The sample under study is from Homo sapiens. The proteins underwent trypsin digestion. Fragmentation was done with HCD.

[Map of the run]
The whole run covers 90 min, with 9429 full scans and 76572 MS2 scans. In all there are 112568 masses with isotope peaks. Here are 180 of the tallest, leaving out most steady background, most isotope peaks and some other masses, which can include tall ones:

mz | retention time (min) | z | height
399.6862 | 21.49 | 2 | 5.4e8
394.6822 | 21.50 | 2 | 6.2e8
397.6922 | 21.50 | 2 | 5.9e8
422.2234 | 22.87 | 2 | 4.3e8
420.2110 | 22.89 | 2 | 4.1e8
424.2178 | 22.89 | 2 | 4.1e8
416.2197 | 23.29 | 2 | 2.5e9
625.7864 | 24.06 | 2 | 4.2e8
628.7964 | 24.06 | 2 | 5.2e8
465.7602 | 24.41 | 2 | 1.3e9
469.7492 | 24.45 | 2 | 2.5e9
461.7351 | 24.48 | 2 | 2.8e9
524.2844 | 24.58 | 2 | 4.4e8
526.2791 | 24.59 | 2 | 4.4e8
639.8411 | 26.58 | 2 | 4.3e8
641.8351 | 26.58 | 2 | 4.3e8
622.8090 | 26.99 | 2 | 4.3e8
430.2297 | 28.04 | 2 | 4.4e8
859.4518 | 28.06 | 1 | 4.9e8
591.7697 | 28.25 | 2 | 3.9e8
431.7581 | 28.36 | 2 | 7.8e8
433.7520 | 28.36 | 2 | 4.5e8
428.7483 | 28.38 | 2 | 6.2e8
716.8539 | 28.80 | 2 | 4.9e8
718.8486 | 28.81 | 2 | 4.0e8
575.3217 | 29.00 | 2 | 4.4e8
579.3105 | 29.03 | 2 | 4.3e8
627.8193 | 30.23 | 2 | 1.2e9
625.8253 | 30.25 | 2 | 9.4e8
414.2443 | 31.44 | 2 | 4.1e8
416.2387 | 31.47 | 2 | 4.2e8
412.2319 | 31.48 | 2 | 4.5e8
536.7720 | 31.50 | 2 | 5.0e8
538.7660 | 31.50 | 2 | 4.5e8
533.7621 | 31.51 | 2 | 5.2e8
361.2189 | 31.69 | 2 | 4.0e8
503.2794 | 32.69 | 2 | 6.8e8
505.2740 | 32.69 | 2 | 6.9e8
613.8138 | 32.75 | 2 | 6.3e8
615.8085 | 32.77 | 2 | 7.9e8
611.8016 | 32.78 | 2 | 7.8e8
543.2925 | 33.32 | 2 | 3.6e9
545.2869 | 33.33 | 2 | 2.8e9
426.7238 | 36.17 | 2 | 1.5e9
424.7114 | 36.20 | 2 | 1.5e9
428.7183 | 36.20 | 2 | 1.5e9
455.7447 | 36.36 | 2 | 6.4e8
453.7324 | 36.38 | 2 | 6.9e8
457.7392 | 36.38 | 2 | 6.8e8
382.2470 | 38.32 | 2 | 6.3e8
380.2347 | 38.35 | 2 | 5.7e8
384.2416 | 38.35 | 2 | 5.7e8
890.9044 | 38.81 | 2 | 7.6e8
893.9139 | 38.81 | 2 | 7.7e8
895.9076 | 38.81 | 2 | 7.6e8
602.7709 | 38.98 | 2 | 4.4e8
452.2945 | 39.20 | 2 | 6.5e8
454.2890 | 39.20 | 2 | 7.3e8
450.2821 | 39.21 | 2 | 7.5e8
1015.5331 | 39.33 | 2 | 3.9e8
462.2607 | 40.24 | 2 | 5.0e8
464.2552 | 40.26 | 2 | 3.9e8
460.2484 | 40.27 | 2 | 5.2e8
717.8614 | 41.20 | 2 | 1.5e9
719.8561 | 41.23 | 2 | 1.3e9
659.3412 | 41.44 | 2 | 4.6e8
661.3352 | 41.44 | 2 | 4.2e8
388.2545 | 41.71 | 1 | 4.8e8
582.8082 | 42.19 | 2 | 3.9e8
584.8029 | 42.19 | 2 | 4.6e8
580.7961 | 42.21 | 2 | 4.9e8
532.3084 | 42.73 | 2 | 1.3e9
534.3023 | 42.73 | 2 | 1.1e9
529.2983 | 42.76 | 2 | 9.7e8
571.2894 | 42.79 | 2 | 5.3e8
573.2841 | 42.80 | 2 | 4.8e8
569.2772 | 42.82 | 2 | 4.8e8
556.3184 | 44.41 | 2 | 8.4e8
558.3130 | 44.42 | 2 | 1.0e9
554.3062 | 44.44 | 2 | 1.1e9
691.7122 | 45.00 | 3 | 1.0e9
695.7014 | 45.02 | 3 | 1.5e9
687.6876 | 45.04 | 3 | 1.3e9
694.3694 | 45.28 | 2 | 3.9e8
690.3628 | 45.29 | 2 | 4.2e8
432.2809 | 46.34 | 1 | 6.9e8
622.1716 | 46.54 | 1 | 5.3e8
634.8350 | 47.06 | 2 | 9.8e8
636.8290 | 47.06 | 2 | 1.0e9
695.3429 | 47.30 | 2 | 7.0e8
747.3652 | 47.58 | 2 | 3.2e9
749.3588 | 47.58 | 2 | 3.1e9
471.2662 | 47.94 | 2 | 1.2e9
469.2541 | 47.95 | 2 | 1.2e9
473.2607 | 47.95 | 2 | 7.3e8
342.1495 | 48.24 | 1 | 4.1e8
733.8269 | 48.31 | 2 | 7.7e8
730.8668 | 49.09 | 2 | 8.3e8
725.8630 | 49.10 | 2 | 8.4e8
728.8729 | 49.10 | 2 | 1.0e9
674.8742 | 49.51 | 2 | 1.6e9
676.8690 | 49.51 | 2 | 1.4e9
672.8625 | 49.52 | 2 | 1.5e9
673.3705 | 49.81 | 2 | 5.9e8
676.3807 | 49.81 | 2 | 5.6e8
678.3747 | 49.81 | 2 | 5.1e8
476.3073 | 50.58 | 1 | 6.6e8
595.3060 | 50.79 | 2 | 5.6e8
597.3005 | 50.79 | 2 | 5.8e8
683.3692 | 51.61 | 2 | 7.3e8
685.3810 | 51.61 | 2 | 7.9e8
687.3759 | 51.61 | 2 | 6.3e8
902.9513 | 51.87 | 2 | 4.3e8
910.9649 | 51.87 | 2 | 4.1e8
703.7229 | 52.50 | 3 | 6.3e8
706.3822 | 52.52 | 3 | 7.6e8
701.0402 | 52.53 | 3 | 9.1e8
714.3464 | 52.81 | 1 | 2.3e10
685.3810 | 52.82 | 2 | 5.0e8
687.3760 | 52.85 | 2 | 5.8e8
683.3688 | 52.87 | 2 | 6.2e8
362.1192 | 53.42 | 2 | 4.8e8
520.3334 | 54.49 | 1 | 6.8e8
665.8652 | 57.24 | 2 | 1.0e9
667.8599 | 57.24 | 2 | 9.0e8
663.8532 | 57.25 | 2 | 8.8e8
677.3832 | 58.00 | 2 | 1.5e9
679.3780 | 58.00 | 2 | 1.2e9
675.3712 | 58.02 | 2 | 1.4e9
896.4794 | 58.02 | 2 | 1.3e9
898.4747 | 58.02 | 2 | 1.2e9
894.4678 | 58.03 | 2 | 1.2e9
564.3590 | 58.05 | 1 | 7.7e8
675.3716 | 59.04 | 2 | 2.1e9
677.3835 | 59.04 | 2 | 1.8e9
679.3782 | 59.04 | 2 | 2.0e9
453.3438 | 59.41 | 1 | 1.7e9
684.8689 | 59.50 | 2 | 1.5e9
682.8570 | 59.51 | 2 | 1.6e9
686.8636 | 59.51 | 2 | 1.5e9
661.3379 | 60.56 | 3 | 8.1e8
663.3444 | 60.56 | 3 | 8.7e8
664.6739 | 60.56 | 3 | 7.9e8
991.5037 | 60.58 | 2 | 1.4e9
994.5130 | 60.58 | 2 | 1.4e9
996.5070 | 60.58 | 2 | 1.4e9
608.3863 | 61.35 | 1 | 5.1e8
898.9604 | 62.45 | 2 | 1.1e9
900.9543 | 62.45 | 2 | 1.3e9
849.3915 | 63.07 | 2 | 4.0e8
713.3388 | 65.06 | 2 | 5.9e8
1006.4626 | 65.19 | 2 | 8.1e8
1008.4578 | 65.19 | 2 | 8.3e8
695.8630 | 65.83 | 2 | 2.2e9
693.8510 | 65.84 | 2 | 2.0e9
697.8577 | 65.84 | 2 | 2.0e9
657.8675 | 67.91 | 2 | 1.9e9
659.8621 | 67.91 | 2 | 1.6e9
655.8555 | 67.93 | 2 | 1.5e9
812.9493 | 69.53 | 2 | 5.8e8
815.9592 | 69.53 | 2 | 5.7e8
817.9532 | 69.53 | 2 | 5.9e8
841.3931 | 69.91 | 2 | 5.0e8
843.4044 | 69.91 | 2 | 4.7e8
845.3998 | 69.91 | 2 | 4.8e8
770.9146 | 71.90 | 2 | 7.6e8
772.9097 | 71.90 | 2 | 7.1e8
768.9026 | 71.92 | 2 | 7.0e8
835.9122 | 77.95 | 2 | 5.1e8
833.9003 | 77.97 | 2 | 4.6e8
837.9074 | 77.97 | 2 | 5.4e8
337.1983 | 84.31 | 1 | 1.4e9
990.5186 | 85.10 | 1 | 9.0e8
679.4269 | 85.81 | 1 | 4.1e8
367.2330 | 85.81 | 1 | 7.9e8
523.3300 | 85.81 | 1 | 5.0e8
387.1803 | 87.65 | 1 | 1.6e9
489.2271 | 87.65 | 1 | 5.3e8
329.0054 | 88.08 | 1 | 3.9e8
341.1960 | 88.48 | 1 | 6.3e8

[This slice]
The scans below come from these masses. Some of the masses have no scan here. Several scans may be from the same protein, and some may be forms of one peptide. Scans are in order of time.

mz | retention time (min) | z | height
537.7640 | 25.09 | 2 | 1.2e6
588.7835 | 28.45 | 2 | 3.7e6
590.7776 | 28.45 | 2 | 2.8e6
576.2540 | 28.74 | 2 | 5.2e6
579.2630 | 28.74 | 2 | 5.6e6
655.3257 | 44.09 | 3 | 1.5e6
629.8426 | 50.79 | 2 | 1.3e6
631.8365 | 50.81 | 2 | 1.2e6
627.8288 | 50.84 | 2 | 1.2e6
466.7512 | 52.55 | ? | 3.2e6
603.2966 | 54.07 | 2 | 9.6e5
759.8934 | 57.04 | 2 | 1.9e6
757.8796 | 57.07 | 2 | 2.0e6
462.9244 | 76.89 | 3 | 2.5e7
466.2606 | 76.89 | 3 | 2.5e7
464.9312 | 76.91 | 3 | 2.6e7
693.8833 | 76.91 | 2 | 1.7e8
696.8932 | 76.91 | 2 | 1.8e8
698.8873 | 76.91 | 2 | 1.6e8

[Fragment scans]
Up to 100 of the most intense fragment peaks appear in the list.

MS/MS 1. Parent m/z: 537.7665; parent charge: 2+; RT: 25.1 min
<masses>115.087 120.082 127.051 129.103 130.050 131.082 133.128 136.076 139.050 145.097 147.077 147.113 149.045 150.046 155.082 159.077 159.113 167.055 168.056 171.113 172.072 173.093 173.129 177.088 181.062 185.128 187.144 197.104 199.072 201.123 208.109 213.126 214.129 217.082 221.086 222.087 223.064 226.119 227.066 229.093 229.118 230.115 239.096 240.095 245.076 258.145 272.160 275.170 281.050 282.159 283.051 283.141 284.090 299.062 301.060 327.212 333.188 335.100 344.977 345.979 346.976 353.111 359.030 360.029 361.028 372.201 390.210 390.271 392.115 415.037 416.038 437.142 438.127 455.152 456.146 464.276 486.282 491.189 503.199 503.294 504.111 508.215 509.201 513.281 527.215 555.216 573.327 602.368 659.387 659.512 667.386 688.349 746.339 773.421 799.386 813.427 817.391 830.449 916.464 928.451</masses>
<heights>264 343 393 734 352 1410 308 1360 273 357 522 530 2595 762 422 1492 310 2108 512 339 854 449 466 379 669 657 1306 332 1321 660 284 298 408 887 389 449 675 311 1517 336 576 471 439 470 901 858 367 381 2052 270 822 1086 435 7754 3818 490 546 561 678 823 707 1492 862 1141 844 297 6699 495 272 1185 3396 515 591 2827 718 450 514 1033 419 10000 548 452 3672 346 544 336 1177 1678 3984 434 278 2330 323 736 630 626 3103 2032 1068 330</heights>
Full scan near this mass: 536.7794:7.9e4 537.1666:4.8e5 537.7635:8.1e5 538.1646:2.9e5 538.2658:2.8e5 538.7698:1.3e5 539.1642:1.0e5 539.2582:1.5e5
Fragment ions: 131.082 a2 | 159.077 b2 | 185.128 y1 | 258.145 b3 | 272.160 y2 | 573.327 y5 | 688.349 y6 | 799.386 y7-H2O | 817.391 y7 | 916.464 y8
Interpretation: SAVEDSTLSR(+10)
Confidence: medium
Other candidates: nothing close
Protein: U7 snRNA-associated Sm-like protein LSm11 (LSM11, P83369), if the peptide is right

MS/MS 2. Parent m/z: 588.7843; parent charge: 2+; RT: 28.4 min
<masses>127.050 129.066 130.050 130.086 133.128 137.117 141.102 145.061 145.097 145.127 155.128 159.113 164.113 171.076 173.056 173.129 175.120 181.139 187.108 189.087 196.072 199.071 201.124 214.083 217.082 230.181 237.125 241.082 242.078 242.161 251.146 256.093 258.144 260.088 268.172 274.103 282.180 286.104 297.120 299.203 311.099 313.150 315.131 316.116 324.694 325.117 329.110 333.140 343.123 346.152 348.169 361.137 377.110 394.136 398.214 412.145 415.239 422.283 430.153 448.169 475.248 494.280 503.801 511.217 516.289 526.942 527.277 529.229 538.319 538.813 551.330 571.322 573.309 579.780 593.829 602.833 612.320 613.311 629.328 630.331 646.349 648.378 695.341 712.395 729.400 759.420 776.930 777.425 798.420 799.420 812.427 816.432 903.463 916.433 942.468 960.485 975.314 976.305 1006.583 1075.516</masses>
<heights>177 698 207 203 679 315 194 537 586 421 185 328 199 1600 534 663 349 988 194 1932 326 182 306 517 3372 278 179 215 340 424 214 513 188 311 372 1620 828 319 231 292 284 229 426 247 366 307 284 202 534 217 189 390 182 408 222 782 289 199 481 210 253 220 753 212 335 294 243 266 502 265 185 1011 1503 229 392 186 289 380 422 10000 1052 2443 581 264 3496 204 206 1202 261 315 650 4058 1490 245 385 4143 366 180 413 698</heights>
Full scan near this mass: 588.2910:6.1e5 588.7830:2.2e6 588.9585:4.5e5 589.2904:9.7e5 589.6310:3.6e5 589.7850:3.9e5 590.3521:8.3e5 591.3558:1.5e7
Fragment ions: 127.050 internal GS-H2O | 145.061 internal GS | 159.113 internal SV-CO | 164.113 y1-NH3 | 173.056 internal DG | 181.139 y1 | 187.108 internal SV | 189.087 a2 | 199.071 b2-H2O | 217.082 b2 | 242.078 internal DGS-H2O | 251.146 y2-NH3 | 256.093 b3-H2O | 260.088 internal DGS | 268.172 y2 | 274.103 b3 | 333.140 a4 | 343.123 b4-H2O | 361.137 b4 | 398.214 y3-NH3 | 415.239 y3 | 430.153 b5-H2O | 448.169 b5 | 516.289 y4 | 529.229 b6-H2O | 573.309 y5 | 579.780 p-H2O++ | 612.320 y6-H2O | 630.331 y6 | 729.400 y7 | 798.420 y8-H2O | 816.432 y8 | 903.463 y9 | 942.468 y10-H2O | 960.485 y10 | 1075.516 y11
Interpretation: TDGSSVGGTFSR(+6)
Confidence: high
Other candidates: nothing close
Protein: U7 snRNA-associated Sm-like protein LSm11 (LSM11, P83369)

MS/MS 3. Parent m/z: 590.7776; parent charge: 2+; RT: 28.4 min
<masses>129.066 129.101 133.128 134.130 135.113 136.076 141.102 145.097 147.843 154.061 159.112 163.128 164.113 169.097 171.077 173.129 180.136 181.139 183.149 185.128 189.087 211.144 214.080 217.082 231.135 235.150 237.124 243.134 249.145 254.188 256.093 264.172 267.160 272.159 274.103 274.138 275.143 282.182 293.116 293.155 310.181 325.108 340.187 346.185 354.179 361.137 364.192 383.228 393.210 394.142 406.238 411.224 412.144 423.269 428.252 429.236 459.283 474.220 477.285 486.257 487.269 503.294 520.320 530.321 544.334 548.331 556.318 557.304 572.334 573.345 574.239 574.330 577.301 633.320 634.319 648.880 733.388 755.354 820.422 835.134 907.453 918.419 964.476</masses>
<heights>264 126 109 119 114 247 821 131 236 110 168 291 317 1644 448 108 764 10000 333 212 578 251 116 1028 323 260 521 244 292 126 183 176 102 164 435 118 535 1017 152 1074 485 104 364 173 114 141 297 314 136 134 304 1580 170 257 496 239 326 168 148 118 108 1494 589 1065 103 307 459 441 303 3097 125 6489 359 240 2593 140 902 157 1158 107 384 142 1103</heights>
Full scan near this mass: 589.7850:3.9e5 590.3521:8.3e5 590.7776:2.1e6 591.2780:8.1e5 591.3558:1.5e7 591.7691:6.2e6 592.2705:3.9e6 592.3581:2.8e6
Against scan 2, this peptide measures about 3.99 Da heavier. Shared peaks include that scan's b2, b3 and b4. Shifted by that mass: scan 2's y1 to 185.128, y2 to 272.159, y5 to 577.301, y6 to 634.319, y7 to 733.388.
Fragment ions: 185.128 y1 | 189.087 a2 | 217.082 b2 | 256.093 b3-H2O | 272.159 y2 | 274.103 b3 | 361.137 b4 | 577.301 y5 | 634.319 y6 | 733.388 y7 | 820.422 y8 | 907.453 y9 | 964.476 y10
Interpretation: TDGSSVGGTFSR(+10)
Confidence: high
Other candidates: nothing close
Protein: U7 snRNA-associated Sm-like protein LSm11 (LSM11, P83369)

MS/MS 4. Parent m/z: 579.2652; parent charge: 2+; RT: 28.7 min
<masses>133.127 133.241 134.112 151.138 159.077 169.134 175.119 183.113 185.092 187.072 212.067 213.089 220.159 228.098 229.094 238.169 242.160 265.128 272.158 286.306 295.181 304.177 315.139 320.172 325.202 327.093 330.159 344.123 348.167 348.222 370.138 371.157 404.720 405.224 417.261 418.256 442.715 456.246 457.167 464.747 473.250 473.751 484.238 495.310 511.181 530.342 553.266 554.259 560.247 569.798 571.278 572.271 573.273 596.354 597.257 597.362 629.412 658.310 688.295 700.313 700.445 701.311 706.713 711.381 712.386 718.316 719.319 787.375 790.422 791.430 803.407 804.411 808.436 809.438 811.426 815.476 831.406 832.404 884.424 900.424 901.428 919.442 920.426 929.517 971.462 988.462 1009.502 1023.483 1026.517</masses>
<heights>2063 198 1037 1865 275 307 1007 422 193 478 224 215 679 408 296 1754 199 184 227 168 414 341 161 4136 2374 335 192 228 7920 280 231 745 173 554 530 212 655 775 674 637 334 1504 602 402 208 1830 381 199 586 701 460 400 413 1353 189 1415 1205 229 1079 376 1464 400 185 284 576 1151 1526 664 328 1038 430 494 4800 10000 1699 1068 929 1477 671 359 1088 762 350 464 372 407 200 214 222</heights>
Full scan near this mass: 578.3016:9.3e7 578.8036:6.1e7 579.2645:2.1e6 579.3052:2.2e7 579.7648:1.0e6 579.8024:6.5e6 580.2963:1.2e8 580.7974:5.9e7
Fragment ions: 159.077 a2 | 187.072 b2 | 295.181 y3 | 371.157 b4 | 442.715 y8++ | 573.273 y5 | 688.295 y6 | 787.375 y7 | 884.424 y8 | 971.462 y9
Interpretation: GESPVDYDGGR(+6)
Confidence: medium
Other candidates: nothing close
Protein: Protein disulfide-isomerase A6 (PDIA6, Q15084), if the peptide is right

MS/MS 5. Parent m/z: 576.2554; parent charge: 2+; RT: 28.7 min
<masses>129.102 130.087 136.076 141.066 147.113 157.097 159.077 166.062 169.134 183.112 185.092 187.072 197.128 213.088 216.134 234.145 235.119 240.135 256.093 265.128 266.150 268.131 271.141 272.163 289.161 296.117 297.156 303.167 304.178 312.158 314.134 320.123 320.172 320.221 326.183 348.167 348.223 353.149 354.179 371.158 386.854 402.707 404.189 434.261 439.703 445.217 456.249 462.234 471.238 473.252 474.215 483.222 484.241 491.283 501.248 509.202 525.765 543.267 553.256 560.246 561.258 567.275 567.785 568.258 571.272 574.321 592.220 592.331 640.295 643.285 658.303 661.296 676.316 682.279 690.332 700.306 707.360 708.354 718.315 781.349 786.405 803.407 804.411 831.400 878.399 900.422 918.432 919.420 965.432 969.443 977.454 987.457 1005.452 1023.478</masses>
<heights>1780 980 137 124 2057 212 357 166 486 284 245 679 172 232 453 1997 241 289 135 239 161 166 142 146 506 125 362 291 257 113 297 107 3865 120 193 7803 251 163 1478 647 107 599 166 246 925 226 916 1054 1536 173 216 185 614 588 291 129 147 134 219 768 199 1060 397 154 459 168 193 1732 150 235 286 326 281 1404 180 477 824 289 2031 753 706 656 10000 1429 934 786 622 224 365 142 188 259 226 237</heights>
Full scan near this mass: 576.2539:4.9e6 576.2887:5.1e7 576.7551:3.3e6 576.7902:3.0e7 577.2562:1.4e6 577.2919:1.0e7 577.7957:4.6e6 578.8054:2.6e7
Fragment ions: 136.076 immonium Y | 159.077 a2 | 187.072 b2 | 256.093 b3-H2O | 289.161 y3 | 353.149 b4-H2O | 371.158 b4 | 404.189 y4 | 439.703 y8++ | 474.215 y9-H2O++ | 483.222 y9++ | 682.279 y6 | 781.349 y7 | 878.399 y8 | 965.432 y9
Interpretation: GESPVDYDGGR
Confidence: fairly high
Other candidates: nothing close
Protein: Protein disulfide-isomerase A6 (PDIA6, Q15084)

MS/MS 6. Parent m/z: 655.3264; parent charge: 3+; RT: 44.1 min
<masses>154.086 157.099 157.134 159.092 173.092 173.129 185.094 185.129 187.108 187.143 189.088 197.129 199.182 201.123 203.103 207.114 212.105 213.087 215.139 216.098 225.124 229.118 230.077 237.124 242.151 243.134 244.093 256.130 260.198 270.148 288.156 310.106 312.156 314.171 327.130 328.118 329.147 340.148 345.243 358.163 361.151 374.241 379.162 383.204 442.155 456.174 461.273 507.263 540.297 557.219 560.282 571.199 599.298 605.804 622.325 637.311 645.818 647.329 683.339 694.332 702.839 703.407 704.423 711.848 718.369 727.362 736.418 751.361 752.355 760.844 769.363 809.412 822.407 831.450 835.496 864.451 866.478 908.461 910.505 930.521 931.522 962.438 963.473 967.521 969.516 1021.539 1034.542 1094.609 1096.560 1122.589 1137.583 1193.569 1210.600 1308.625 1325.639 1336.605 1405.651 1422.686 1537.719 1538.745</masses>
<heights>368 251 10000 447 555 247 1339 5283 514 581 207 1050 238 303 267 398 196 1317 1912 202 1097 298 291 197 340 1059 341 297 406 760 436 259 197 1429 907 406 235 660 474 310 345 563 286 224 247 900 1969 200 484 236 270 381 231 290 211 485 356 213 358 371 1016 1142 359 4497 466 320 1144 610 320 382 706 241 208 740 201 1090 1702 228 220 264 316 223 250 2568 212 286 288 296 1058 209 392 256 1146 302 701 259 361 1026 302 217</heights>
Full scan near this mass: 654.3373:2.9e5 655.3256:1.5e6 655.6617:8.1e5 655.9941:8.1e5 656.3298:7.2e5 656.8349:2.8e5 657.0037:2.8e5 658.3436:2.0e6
Fragment ions: 157.134 a2 | 185.094 internal DP-CO | 185.129 b2 | 201.123 internal LD-CO | 213.087 internal DP | 215.139 internal LE-CO | 216.098 internal NE-CO | 225.124 internal LE-H2O | 229.118 internal LD | 230.077 internal DN | 243.134 internal LE | 244.093 internal NE | 260.198 y2 | 314.171 b3 | 327.130 internal PDN | 358.163 internal ELD | 374.241 y3 | 442.155 internal DPDN | 456.174 internal PDNE | 461.273 y4 | 557.219 internal PDNET | 605.804 y9++ | 702.839 y11-H2O++ | 703.407 y5 | 711.848 y11++ | 752.355 b12++ | 760.844 y12-NH3++ | 769.363 y12++ | 866.478 y6 | 967.521 y7 | 1096.560 y8 | 1193.569 y9-NH3 | 1210.600 y9 | 1308.625 y10-NH3 | 1325.639 y10 | 1405.651 y11-NH3 | 1422.686 y11 | 1537.719 y12
Interpretation: ALELDPDNETYK(gg)SNLK
Confidence: high
Other candidates: nothing close
Protein: Small glutamine-rich tetratricopeptide repeat-containing protein alpha (SGTA, O43765)

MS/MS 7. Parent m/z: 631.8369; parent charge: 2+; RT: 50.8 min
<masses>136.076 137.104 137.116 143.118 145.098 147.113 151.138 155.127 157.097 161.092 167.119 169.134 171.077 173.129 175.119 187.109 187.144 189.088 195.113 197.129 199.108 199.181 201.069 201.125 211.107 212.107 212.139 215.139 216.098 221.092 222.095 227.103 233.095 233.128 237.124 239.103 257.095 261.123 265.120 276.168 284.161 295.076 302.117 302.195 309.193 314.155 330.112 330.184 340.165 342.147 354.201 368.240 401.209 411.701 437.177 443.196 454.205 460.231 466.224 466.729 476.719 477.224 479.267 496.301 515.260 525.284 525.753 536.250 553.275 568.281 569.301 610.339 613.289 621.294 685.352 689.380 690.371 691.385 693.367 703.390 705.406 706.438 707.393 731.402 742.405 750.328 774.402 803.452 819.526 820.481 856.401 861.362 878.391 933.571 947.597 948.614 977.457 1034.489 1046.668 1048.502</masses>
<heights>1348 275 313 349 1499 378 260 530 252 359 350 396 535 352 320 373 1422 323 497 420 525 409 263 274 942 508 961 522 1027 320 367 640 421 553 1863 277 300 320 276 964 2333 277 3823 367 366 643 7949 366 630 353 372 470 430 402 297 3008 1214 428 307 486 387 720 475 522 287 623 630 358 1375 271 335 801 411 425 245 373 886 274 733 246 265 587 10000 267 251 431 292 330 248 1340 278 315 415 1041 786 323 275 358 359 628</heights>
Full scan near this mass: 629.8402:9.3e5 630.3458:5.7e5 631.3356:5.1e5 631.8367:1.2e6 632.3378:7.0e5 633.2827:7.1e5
Fragment ions: 137.116 y1-H2O | 155.127 y1 | 302.117 a2 | 314.155 internal C[+125.0477]L-CO | 330.112 b2 | 340.165 internal PNQ | 342.147 internal C[+125.0477]L | 354.201 y6++ | 368.240 y3 | 443.196 b3 | 454.205 internal PNQN | 479.267 y4-NH3 | 496.301 y4 | 553.275 internal PNQNV | 610.339 y5 | 690.371 y6-NH3 | 707.393 y6 | 803.452 y7-NH3 | 820.481 y7 | 933.571 y8
Interpretation: TC[+125.0477]LIPNQNVK[+8.0142]
Confidence: fairly high
Other candidates: nothing close
Protein: Chondroitin sulfate synthase 1 (CHSY1, Q86X52)

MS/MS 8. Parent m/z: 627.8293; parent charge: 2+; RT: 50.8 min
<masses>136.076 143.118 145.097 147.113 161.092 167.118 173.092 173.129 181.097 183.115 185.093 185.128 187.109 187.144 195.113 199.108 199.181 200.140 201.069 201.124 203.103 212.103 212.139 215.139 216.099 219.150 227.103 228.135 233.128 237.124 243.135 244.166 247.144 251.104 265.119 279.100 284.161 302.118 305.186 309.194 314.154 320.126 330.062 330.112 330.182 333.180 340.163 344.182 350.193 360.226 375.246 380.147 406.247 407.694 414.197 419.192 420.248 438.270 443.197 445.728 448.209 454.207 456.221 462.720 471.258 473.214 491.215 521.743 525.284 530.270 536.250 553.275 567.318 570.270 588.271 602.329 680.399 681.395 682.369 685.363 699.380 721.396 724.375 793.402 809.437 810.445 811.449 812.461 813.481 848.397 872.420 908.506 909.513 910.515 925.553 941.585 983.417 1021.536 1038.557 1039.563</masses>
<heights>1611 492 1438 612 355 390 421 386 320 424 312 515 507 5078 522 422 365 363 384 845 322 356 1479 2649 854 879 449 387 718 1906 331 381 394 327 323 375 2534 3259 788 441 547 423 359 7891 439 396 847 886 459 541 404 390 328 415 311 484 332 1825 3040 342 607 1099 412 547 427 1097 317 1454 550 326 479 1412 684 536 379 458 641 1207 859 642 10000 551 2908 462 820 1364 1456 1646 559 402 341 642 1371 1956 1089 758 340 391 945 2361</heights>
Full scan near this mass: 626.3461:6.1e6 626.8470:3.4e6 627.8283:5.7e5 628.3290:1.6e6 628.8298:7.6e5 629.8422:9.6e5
Relative to scan 7, this peptide measures about 8.02 Da lighter. The peaks in common include that scan's b2 and b3. Moved by the same mass, divided by the ion's charge: scan 7's y1 to 147.113, y3 to 360.226, y5 to 602.329, y6 to 699.380, y6++ to 350.193.
Fragment ions: 147.113 y1 | 302.118 a2 | 330.112 b2 | 340.163 internal PNQ | 350.193 y6++ | 360.226 y3 | 438.270 internal LIPN | 443.197 b3 | 454.207 internal PNQN | 456.221 internal NQNV | 471.258 y4-NH3 | 553.275 internal PNQNV | 602.329 y5 | 699.380 y6 | 812.461 y7 | 925.553 y8
Interpretation: TC[+125.0477]LIPNQNVK
Confidence: fairly high
Other candidates: nothing close
Protein: Chondroitin sulfate synthase 1 (CHSY1, Q86X52)

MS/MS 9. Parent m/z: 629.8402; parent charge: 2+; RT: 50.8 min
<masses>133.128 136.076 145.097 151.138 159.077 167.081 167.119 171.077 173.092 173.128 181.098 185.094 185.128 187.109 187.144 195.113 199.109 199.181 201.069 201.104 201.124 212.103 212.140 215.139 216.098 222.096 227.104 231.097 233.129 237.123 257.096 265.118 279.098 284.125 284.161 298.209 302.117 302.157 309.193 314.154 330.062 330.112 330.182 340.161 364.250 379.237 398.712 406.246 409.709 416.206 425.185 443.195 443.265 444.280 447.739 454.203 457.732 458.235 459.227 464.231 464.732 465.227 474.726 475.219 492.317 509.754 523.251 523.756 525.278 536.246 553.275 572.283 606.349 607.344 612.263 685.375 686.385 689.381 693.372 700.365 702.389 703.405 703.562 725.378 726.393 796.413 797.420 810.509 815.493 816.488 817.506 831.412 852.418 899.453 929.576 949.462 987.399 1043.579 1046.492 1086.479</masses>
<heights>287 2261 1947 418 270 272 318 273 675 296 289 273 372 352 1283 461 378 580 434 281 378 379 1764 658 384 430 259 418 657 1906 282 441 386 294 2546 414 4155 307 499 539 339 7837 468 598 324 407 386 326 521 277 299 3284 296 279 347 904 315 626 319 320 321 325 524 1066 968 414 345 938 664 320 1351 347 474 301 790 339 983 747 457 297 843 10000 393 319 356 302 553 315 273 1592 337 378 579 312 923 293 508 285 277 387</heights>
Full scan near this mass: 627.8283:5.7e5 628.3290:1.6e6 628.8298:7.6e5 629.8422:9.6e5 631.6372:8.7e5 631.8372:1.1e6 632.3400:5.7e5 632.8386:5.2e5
Against scan 8, this peptide measures about 4.02 Da heavier. Recurring here: scan 8's b2 and b3. Shifted by that mass: scan 8's y1 to 151.138, y3 to 364.250, y5 to 606.349, y6 to 703.405, y7 to 816.488.
Fragment ions: 133.128 y1-H2O | 151.138 y1 | 302.117 a2 | 330.112 b2 | 340.161 internal PNQ | 364.250 y3 | 425.185 b3-H2O | 443.195 b3 | 454.203 internal PNQN | 492.317 y4 | 553.275 internal PNQNV | 606.349 y5 | 686.385 y6-NH3 | 703.405 y6 | 816.488 y7 | 929.576 y8
Interpretation: TC[+125.0477]LIPNQNVK[+4.0251]
Confidence: fairly high
Other candidates: nothing close
Protein: Chondroitin sulfate synthase 1 (CHSY1, Q86X52)

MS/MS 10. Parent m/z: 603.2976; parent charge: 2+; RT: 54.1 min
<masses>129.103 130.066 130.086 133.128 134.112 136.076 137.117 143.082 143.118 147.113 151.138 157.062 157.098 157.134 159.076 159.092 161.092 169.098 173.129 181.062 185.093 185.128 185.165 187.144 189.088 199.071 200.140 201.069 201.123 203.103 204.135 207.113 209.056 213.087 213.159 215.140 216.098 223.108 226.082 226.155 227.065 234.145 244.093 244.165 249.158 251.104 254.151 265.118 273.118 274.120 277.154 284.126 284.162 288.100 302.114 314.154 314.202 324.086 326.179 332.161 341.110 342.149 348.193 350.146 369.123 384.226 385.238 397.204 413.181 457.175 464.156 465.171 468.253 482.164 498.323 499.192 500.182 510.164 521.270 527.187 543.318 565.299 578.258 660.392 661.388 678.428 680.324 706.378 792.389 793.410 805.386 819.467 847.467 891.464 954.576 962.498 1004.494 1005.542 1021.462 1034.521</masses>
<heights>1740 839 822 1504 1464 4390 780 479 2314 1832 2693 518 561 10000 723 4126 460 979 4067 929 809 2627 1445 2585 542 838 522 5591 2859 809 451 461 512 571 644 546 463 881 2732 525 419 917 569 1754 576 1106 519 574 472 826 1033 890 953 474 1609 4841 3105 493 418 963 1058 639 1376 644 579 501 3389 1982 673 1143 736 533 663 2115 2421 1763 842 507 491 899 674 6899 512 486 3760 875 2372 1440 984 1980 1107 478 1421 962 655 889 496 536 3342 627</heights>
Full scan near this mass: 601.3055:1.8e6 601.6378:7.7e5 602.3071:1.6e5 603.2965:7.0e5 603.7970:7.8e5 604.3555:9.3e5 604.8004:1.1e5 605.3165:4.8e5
Fragment ions: 129.103 y1-H2O | 130.086 y1-NH3 | 136.076 immonium Y | 147.113 y1 | 157.134 a2 | 185.128 b2 | 234.145 y2 | 284.126 internal DPA | 332.161 internal PAY | 397.204 y3 | 413.181 b3 | 457.175 internal C[+125.0477]ID | 468.253 y4 | 565.299 y5 | 680.324 y6 | 793.410 y7 | 1021.462 y8
Interpretation: AIC[+125.0477]IDPAYSK
Confidence: fairly high
Other candidates: nothing close
Protein: Small glutamine-rich tetratricopeptide repeat-containing protein alpha (SGTA, O43765)

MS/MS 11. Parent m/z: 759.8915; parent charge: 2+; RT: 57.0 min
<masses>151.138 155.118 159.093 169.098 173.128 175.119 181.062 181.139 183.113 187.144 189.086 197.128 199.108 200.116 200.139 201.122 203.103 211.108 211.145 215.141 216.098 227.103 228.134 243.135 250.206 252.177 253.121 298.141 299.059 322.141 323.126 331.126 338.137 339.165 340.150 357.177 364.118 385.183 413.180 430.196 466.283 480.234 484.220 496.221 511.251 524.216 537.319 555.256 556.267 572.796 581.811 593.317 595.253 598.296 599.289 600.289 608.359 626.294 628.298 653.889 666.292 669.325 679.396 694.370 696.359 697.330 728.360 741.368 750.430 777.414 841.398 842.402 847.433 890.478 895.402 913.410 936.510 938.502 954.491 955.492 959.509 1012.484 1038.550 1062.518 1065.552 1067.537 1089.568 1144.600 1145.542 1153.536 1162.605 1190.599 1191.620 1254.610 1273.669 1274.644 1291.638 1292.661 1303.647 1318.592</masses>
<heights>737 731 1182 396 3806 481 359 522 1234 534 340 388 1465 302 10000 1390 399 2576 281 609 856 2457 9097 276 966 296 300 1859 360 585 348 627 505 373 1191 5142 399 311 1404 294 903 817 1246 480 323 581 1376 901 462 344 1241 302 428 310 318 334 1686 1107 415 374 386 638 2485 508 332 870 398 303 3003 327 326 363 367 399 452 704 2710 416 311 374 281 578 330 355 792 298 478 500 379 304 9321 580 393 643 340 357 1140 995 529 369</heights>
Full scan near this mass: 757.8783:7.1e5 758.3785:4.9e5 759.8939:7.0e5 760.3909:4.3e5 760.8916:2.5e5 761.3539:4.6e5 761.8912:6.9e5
Fragment ions: 151.138 y1 | 159.093 immonium W | 199.108 internal EP-CO | 200.139 a2 | 211.108 b2-NH3 | 215.141 internal LE-CO | 227.103 internal EP | 228.134 b2 | 243.135 internal LE | 250.206 y2 | 339.165 b3-H2O | 340.150 b3-NH3 | 357.177 b3 | 413.180 internal PEW | 466.283 y4 | 484.220 internal PEWA | 537.319 y5 | 555.256 internal PEWAA | 572.796 y11-H2O++ | 581.811 y11++ | 608.359 y6 | 626.294 internal PEWAAA | 679.396 y7 | 750.430 y8 | 936.510 y9 | 1065.552 y10 | 1144.600 y11-H2O | 1162.605 y11 | 1291.638 y12
Interpretation: NLEPEWAAAASEVK(+4)
Confidence: high
Other candidates: nothing close
Protein: Protein disulfide-isomerase A6 (PDIA6, Q15084)

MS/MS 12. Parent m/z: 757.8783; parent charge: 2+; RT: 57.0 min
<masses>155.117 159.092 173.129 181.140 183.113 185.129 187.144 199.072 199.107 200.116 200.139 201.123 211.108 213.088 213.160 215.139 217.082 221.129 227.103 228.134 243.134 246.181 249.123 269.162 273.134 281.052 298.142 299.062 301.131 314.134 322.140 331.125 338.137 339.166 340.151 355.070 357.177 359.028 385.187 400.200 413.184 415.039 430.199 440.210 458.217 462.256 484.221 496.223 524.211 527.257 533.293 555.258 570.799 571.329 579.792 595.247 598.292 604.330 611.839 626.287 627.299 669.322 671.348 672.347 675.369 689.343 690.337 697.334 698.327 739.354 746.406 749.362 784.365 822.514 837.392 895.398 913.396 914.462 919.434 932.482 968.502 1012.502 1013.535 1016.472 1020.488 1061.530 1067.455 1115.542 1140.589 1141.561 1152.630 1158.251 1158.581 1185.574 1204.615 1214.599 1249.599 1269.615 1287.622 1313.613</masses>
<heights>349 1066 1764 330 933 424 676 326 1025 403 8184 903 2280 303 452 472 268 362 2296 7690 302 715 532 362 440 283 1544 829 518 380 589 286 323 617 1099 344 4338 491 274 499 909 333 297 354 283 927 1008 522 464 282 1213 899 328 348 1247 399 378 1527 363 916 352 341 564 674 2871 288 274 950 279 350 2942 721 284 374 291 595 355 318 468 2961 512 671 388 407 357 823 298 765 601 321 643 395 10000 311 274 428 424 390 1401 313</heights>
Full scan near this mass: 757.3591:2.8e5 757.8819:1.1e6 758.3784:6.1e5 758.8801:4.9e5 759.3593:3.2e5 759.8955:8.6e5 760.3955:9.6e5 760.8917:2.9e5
Relative to scan 11, the neutral mass is about 4.03 Da lighter. The peaks in common include that scan's b2 and b3. Shifted by that mass: that scan's y2 to 246.181, y4 to 462.256, y5 to 533.293, y6 to 604.330, y7 to 675.369.
Fragment ions: 159.092 immonium W | 199.072 internal SE-H2O | 199.107 internal EP-CO | 200.139 a2 | 211.108 b2-NH3 | 215.139 internal LE-CO | 217.082 internal SE | 227.103 internal EP | 228.134 b2 | 243.134 internal LE | 246.181 y2 | 339.166 b3-H2O | 340.151 b3-NH3 | 357.177 b3 | 400.200 internal WAAA | 413.184 internal PEW | 462.256 y4 | 484.221 internal PEWA | 533.293 y5 | 555.258 internal PEWAA | 579.792 y11++ | 604.330 y6 | 675.369 y7 | 746.406 y8 | 749.362 p-NH3++ | 932.482 y9 | 1061.530 y10 | 1141.561 y11-NH3 | 1158.581 y11 | 1269.615 y12-H2O | 1287.622 y12
Interpretation: NLEPEWAAAASEVK
Confidence: high
Other candidates: nothing close
Protein: Protein disulfide-isomerase A6 (PDIA6, Q15084)

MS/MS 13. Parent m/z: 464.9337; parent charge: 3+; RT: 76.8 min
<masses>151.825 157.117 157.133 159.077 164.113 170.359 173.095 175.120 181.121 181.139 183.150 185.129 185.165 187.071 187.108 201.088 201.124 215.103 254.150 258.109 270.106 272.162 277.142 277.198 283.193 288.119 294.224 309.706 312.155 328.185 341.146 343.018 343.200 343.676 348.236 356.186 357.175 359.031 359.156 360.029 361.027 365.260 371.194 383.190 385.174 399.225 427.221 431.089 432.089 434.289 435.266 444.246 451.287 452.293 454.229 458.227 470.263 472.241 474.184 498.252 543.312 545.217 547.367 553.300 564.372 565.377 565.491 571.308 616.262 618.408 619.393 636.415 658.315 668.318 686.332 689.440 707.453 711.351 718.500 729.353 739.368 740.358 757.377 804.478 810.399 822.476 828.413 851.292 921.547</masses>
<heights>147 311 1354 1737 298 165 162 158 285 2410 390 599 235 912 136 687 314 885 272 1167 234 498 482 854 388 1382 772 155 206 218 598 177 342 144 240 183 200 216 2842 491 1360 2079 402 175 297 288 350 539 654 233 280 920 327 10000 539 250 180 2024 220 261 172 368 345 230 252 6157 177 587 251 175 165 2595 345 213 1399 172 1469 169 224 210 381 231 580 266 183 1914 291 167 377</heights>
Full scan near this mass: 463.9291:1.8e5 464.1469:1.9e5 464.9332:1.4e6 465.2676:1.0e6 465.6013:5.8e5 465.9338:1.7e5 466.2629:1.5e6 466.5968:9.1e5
Fragment ions: 157.133 internal AI-CO | 159.077 b2 | 164.113 y1-NH3 | 181.139 y1 | 185.129 internal AI | 187.071 internal GE | 187.108 internal VD-CO | 201.088 internal EA | 201.124 internal LS | 215.103 internal VD | 254.150 internal ALS-H2O | 258.109 internal GEA | 270.106 b3-H2O | 272.162 internal ALS | 277.198 y2-NH3 | 283.193 y5++ | 288.119 b3 | 294.224 y2 | 309.706 y6-H2O++ | 328.185 internal IVD | 341.146 b4-H2O | 343.200 internal AALS | 348.236 y3-NH3 | 357.175 internal VDAA | 359.156 b4 | 365.260 y3 | 371.194 internal GEAI | 399.225 internal AIVD | 435.266 y4-NH3 | 444.246 a5 | 452.293 y4 | 454.229 b5-H2O | 472.241 b5 | 543.312 a6 | 547.367 y5-H2O | 553.300 b6-H2O | 565.377 y5 | 571.308 b6 | 618.408 y6-H2O | 619.393 y6-NH3 | 636.415 y6 | 686.332 b7 | 689.440 y7-H2O | 707.453 y7 | 739.368 b8-H2O | 757.377 b8 | 810.399 b9-H2O | 822.476 y8 | 828.413 b9 | 921.547 y9
Interpretation: TGEAIVDAALSALR(+6)
Confidence: high
Other candidates: nothing close
Protein: Protein disulfide-isomerase A6 (PDIA6, Q15084)

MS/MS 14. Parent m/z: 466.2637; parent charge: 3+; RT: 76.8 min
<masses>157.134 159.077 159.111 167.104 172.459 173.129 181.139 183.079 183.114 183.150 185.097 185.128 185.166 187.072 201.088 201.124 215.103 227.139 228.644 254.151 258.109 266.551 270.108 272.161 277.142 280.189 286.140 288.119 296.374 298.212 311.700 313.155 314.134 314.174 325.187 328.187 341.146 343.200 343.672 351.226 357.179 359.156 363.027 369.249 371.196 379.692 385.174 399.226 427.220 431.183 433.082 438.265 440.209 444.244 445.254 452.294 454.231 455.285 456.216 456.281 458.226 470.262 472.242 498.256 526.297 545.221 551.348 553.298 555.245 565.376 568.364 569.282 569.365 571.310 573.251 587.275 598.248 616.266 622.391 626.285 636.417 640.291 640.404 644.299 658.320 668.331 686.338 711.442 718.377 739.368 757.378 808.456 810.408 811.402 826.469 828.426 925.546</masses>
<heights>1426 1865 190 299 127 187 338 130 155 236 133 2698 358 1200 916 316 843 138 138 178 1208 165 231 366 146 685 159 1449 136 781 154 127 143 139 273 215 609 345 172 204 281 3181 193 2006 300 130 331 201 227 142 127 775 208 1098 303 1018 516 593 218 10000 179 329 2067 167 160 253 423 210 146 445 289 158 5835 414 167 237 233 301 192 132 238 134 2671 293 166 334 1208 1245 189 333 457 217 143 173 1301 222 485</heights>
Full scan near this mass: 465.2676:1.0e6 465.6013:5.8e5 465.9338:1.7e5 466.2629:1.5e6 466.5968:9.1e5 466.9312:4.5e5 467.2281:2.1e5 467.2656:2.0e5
Compared with scan 13, this peptide measures about 3.99 Da heavier. Recurring here: scan 13's b2, b3, b4, b5, b6, b7 and b8. Shifted by that mass: scan 13's y1 to 185.128, y2 to 298.212, y3 to 369.249, y4 to 456.281, y5 to 569.365.
Fragment ions: 159.077 b2 | 173.129 internal LS-CO | 183.114 internal LS-H2O | 185.128 y1 | 187.072 internal GE | 201.088 internal EA | 201.124 internal LS | 215.103 internal VD | 228.644 y4++ | 254.151 internal ALS-H2O | 258.109 internal GEA | 270.108 b3-H2O | 272.161 internal ALS | 286.140 internal VDA | 288.119 b3 | 298.212 y2 | 311.700 y6-H2O++ | 314.174 internal EAI | 328.187 internal IVD | 341.146 b4-H2O | 343.200 internal AALS | 357.179 internal VDAA | 359.156 b4 | 369.249 y3 | 371.196 internal GEAI | 399.226 internal AIVD | 438.265 y4-H2O | 444.244 a5 | 454.231 b5-H2O | 456.281 y4 | 472.242 b5 | 551.348 y5-H2O | 553.298 b6-H2O | 569.365 y5 | 571.310 b6 | 622.391 y6-H2O | 640.404 y6 | 668.331 b7-H2O | 686.338 b7 | 711.442 y7 | 739.368 b8-H2O | 757.378 b8 | 808.456 y8-H2O | 810.408 b9-H2O | 826.469 y8 | 925.546 y9
Interpretation: TGEAIVDAALSALR(+10)
Confidence: high
Other candidates: nothing close
Protein: Protein disulfide-isomerase A6 (PDIA6, Q15084)

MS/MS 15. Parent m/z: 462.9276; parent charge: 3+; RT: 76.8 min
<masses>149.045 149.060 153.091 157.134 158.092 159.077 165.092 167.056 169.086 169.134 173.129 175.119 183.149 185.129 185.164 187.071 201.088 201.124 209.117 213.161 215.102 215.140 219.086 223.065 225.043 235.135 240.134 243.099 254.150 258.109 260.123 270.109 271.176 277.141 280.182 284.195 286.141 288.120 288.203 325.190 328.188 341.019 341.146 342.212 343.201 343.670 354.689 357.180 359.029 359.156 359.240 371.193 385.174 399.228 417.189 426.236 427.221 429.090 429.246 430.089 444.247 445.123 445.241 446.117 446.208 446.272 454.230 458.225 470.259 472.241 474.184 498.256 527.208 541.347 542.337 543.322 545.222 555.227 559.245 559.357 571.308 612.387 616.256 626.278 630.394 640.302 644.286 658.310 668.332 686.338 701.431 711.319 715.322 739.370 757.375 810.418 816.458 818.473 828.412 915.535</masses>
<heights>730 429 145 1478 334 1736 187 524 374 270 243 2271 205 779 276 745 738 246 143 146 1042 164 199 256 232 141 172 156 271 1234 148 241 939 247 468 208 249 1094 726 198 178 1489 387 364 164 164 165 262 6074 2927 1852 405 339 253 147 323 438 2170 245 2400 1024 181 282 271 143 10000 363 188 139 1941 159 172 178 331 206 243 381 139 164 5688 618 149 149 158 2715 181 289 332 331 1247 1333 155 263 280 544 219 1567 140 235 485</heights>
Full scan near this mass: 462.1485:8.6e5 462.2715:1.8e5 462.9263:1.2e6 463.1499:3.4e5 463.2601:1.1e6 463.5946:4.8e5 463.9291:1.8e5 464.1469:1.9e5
Against scan 13, this peptide measures about 6.02 Da lighter. Shared peaks include scan 13's b2, b3, b4, b5, b6, b7, b8 and b9. Shifted by that mass: scan 13's y1 to 175.119, y2 to 288.203, y3 to 359.240, y4 to 446.272, y5 to 559.357.
Fragment ions: 157.134 internal AI-CO | 158.092 y1-NH3 | 159.077 b2 | 173.129 internal LS-CO | 175.119 y1 | 185.129 internal AI | 185.164 internal IV-CO | 187.071 internal GE | 201.088 internal EA | 201.124 internal LS | 213.161 internal IV | 215.102 internal VD | 258.109 internal GEA | 260.123 a3 | 270.109 b3-H2O | 271.176 y2-NH3 | 280.182 y5++ | 284.195 internal AIV | 286.141 internal VDA | 288.120 b3 | 288.203 y2 | 328.188 internal IVD | 341.146 b4-H2O | 342.212 y3-NH3 | 343.201 internal AALS | 357.180 internal VDAA | 359.156 b4 | 359.240 y3 | 371.193 internal GEAI | 429.246 y4-NH3 | 444.247 a5 | 446.272 y4 | 454.230 b5-H2O | 472.241 b5 | 541.347 y5-H2O | 559.357 y5 | 571.308 b6 | 612.387 y6-H2O | 630.394 y6 | 668.332 b7-H2O | 686.338 b7 | 701.431 y7 | 757.375 b8 | 816.458 y8 | 828.412 b9 | 915.535 y9
Interpretation: TGEAIVDAALSALR
Confidence: high
Other candidates: nothing close
Protein: Protein disulfide-isomerase A6 (PDIA6, Q15084)

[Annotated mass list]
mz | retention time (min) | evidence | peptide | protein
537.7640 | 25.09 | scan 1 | SAVEDSTLSR(+10) (uncertain) | LSM11, if the peptide is right
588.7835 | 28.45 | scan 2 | TDGSSVGGTFSR(+6) | LSM11
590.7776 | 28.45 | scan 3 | TDGSSVGGTFSR(+10) | LSM11
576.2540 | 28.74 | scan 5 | GESPVDYDGGR | PDIA6
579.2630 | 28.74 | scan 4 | GESPVDYDGGR(+6) (uncertain) | PDIA6, if the peptide is right
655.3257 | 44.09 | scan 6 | ALELDPDNETYK(gg)SNLK | SGTA
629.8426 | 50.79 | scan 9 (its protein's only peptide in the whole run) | TC[+125.0477]LIPNQNVK[+4.0251] | CHSY1 (rests on one peptide)
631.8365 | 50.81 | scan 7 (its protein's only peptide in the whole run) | TC[+125.0477]LIPNQNVK[+8.0142] | CHSY1 (rests on one peptide)
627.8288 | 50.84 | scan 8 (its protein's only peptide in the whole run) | TC[+125.0477]LIPNQNVK | CHSY1 (rests on one peptide)
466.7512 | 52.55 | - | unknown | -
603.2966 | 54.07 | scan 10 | AIC[+125.0477]IDPAYSK | SGTA
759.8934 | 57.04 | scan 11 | NLEPEWAAAASEVK(+4) | PDIA6
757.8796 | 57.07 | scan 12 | NLEPEWAAAASEVK | PDIA6
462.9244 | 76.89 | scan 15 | TGEAIVDAALSALR | PDIA6
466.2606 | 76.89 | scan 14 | TGEAIVDAALSALR(+10) | PDIA6
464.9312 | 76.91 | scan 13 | TGEAIVDAALSALR(+6) | PDIA6
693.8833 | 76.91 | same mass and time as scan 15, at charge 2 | TGEAIVDAALSALR | PDIA6
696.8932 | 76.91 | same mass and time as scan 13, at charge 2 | TGEAIVDAALSALR(+6) | PDIA6
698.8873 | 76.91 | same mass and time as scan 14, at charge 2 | TGEAIVDAALSALR(+10) | PDIA6

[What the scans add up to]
- Scans 5, 11, 12, 13, 14 and 15: 3 peptides of Protein disulfide-isomerase A6 (PDIA6, Q15084). These scans cover residues 119-132, 195-208 and 246-256 of its 440 residues. Scan 4 may belong here too.
- Scans 6 and 10: 2 peptides of Small glutamine-rich tetratricopeptide repeat-containing protein alpha (SGTA, O43765). These scans cover residues 151-160 and 185-200 of its 313 residues.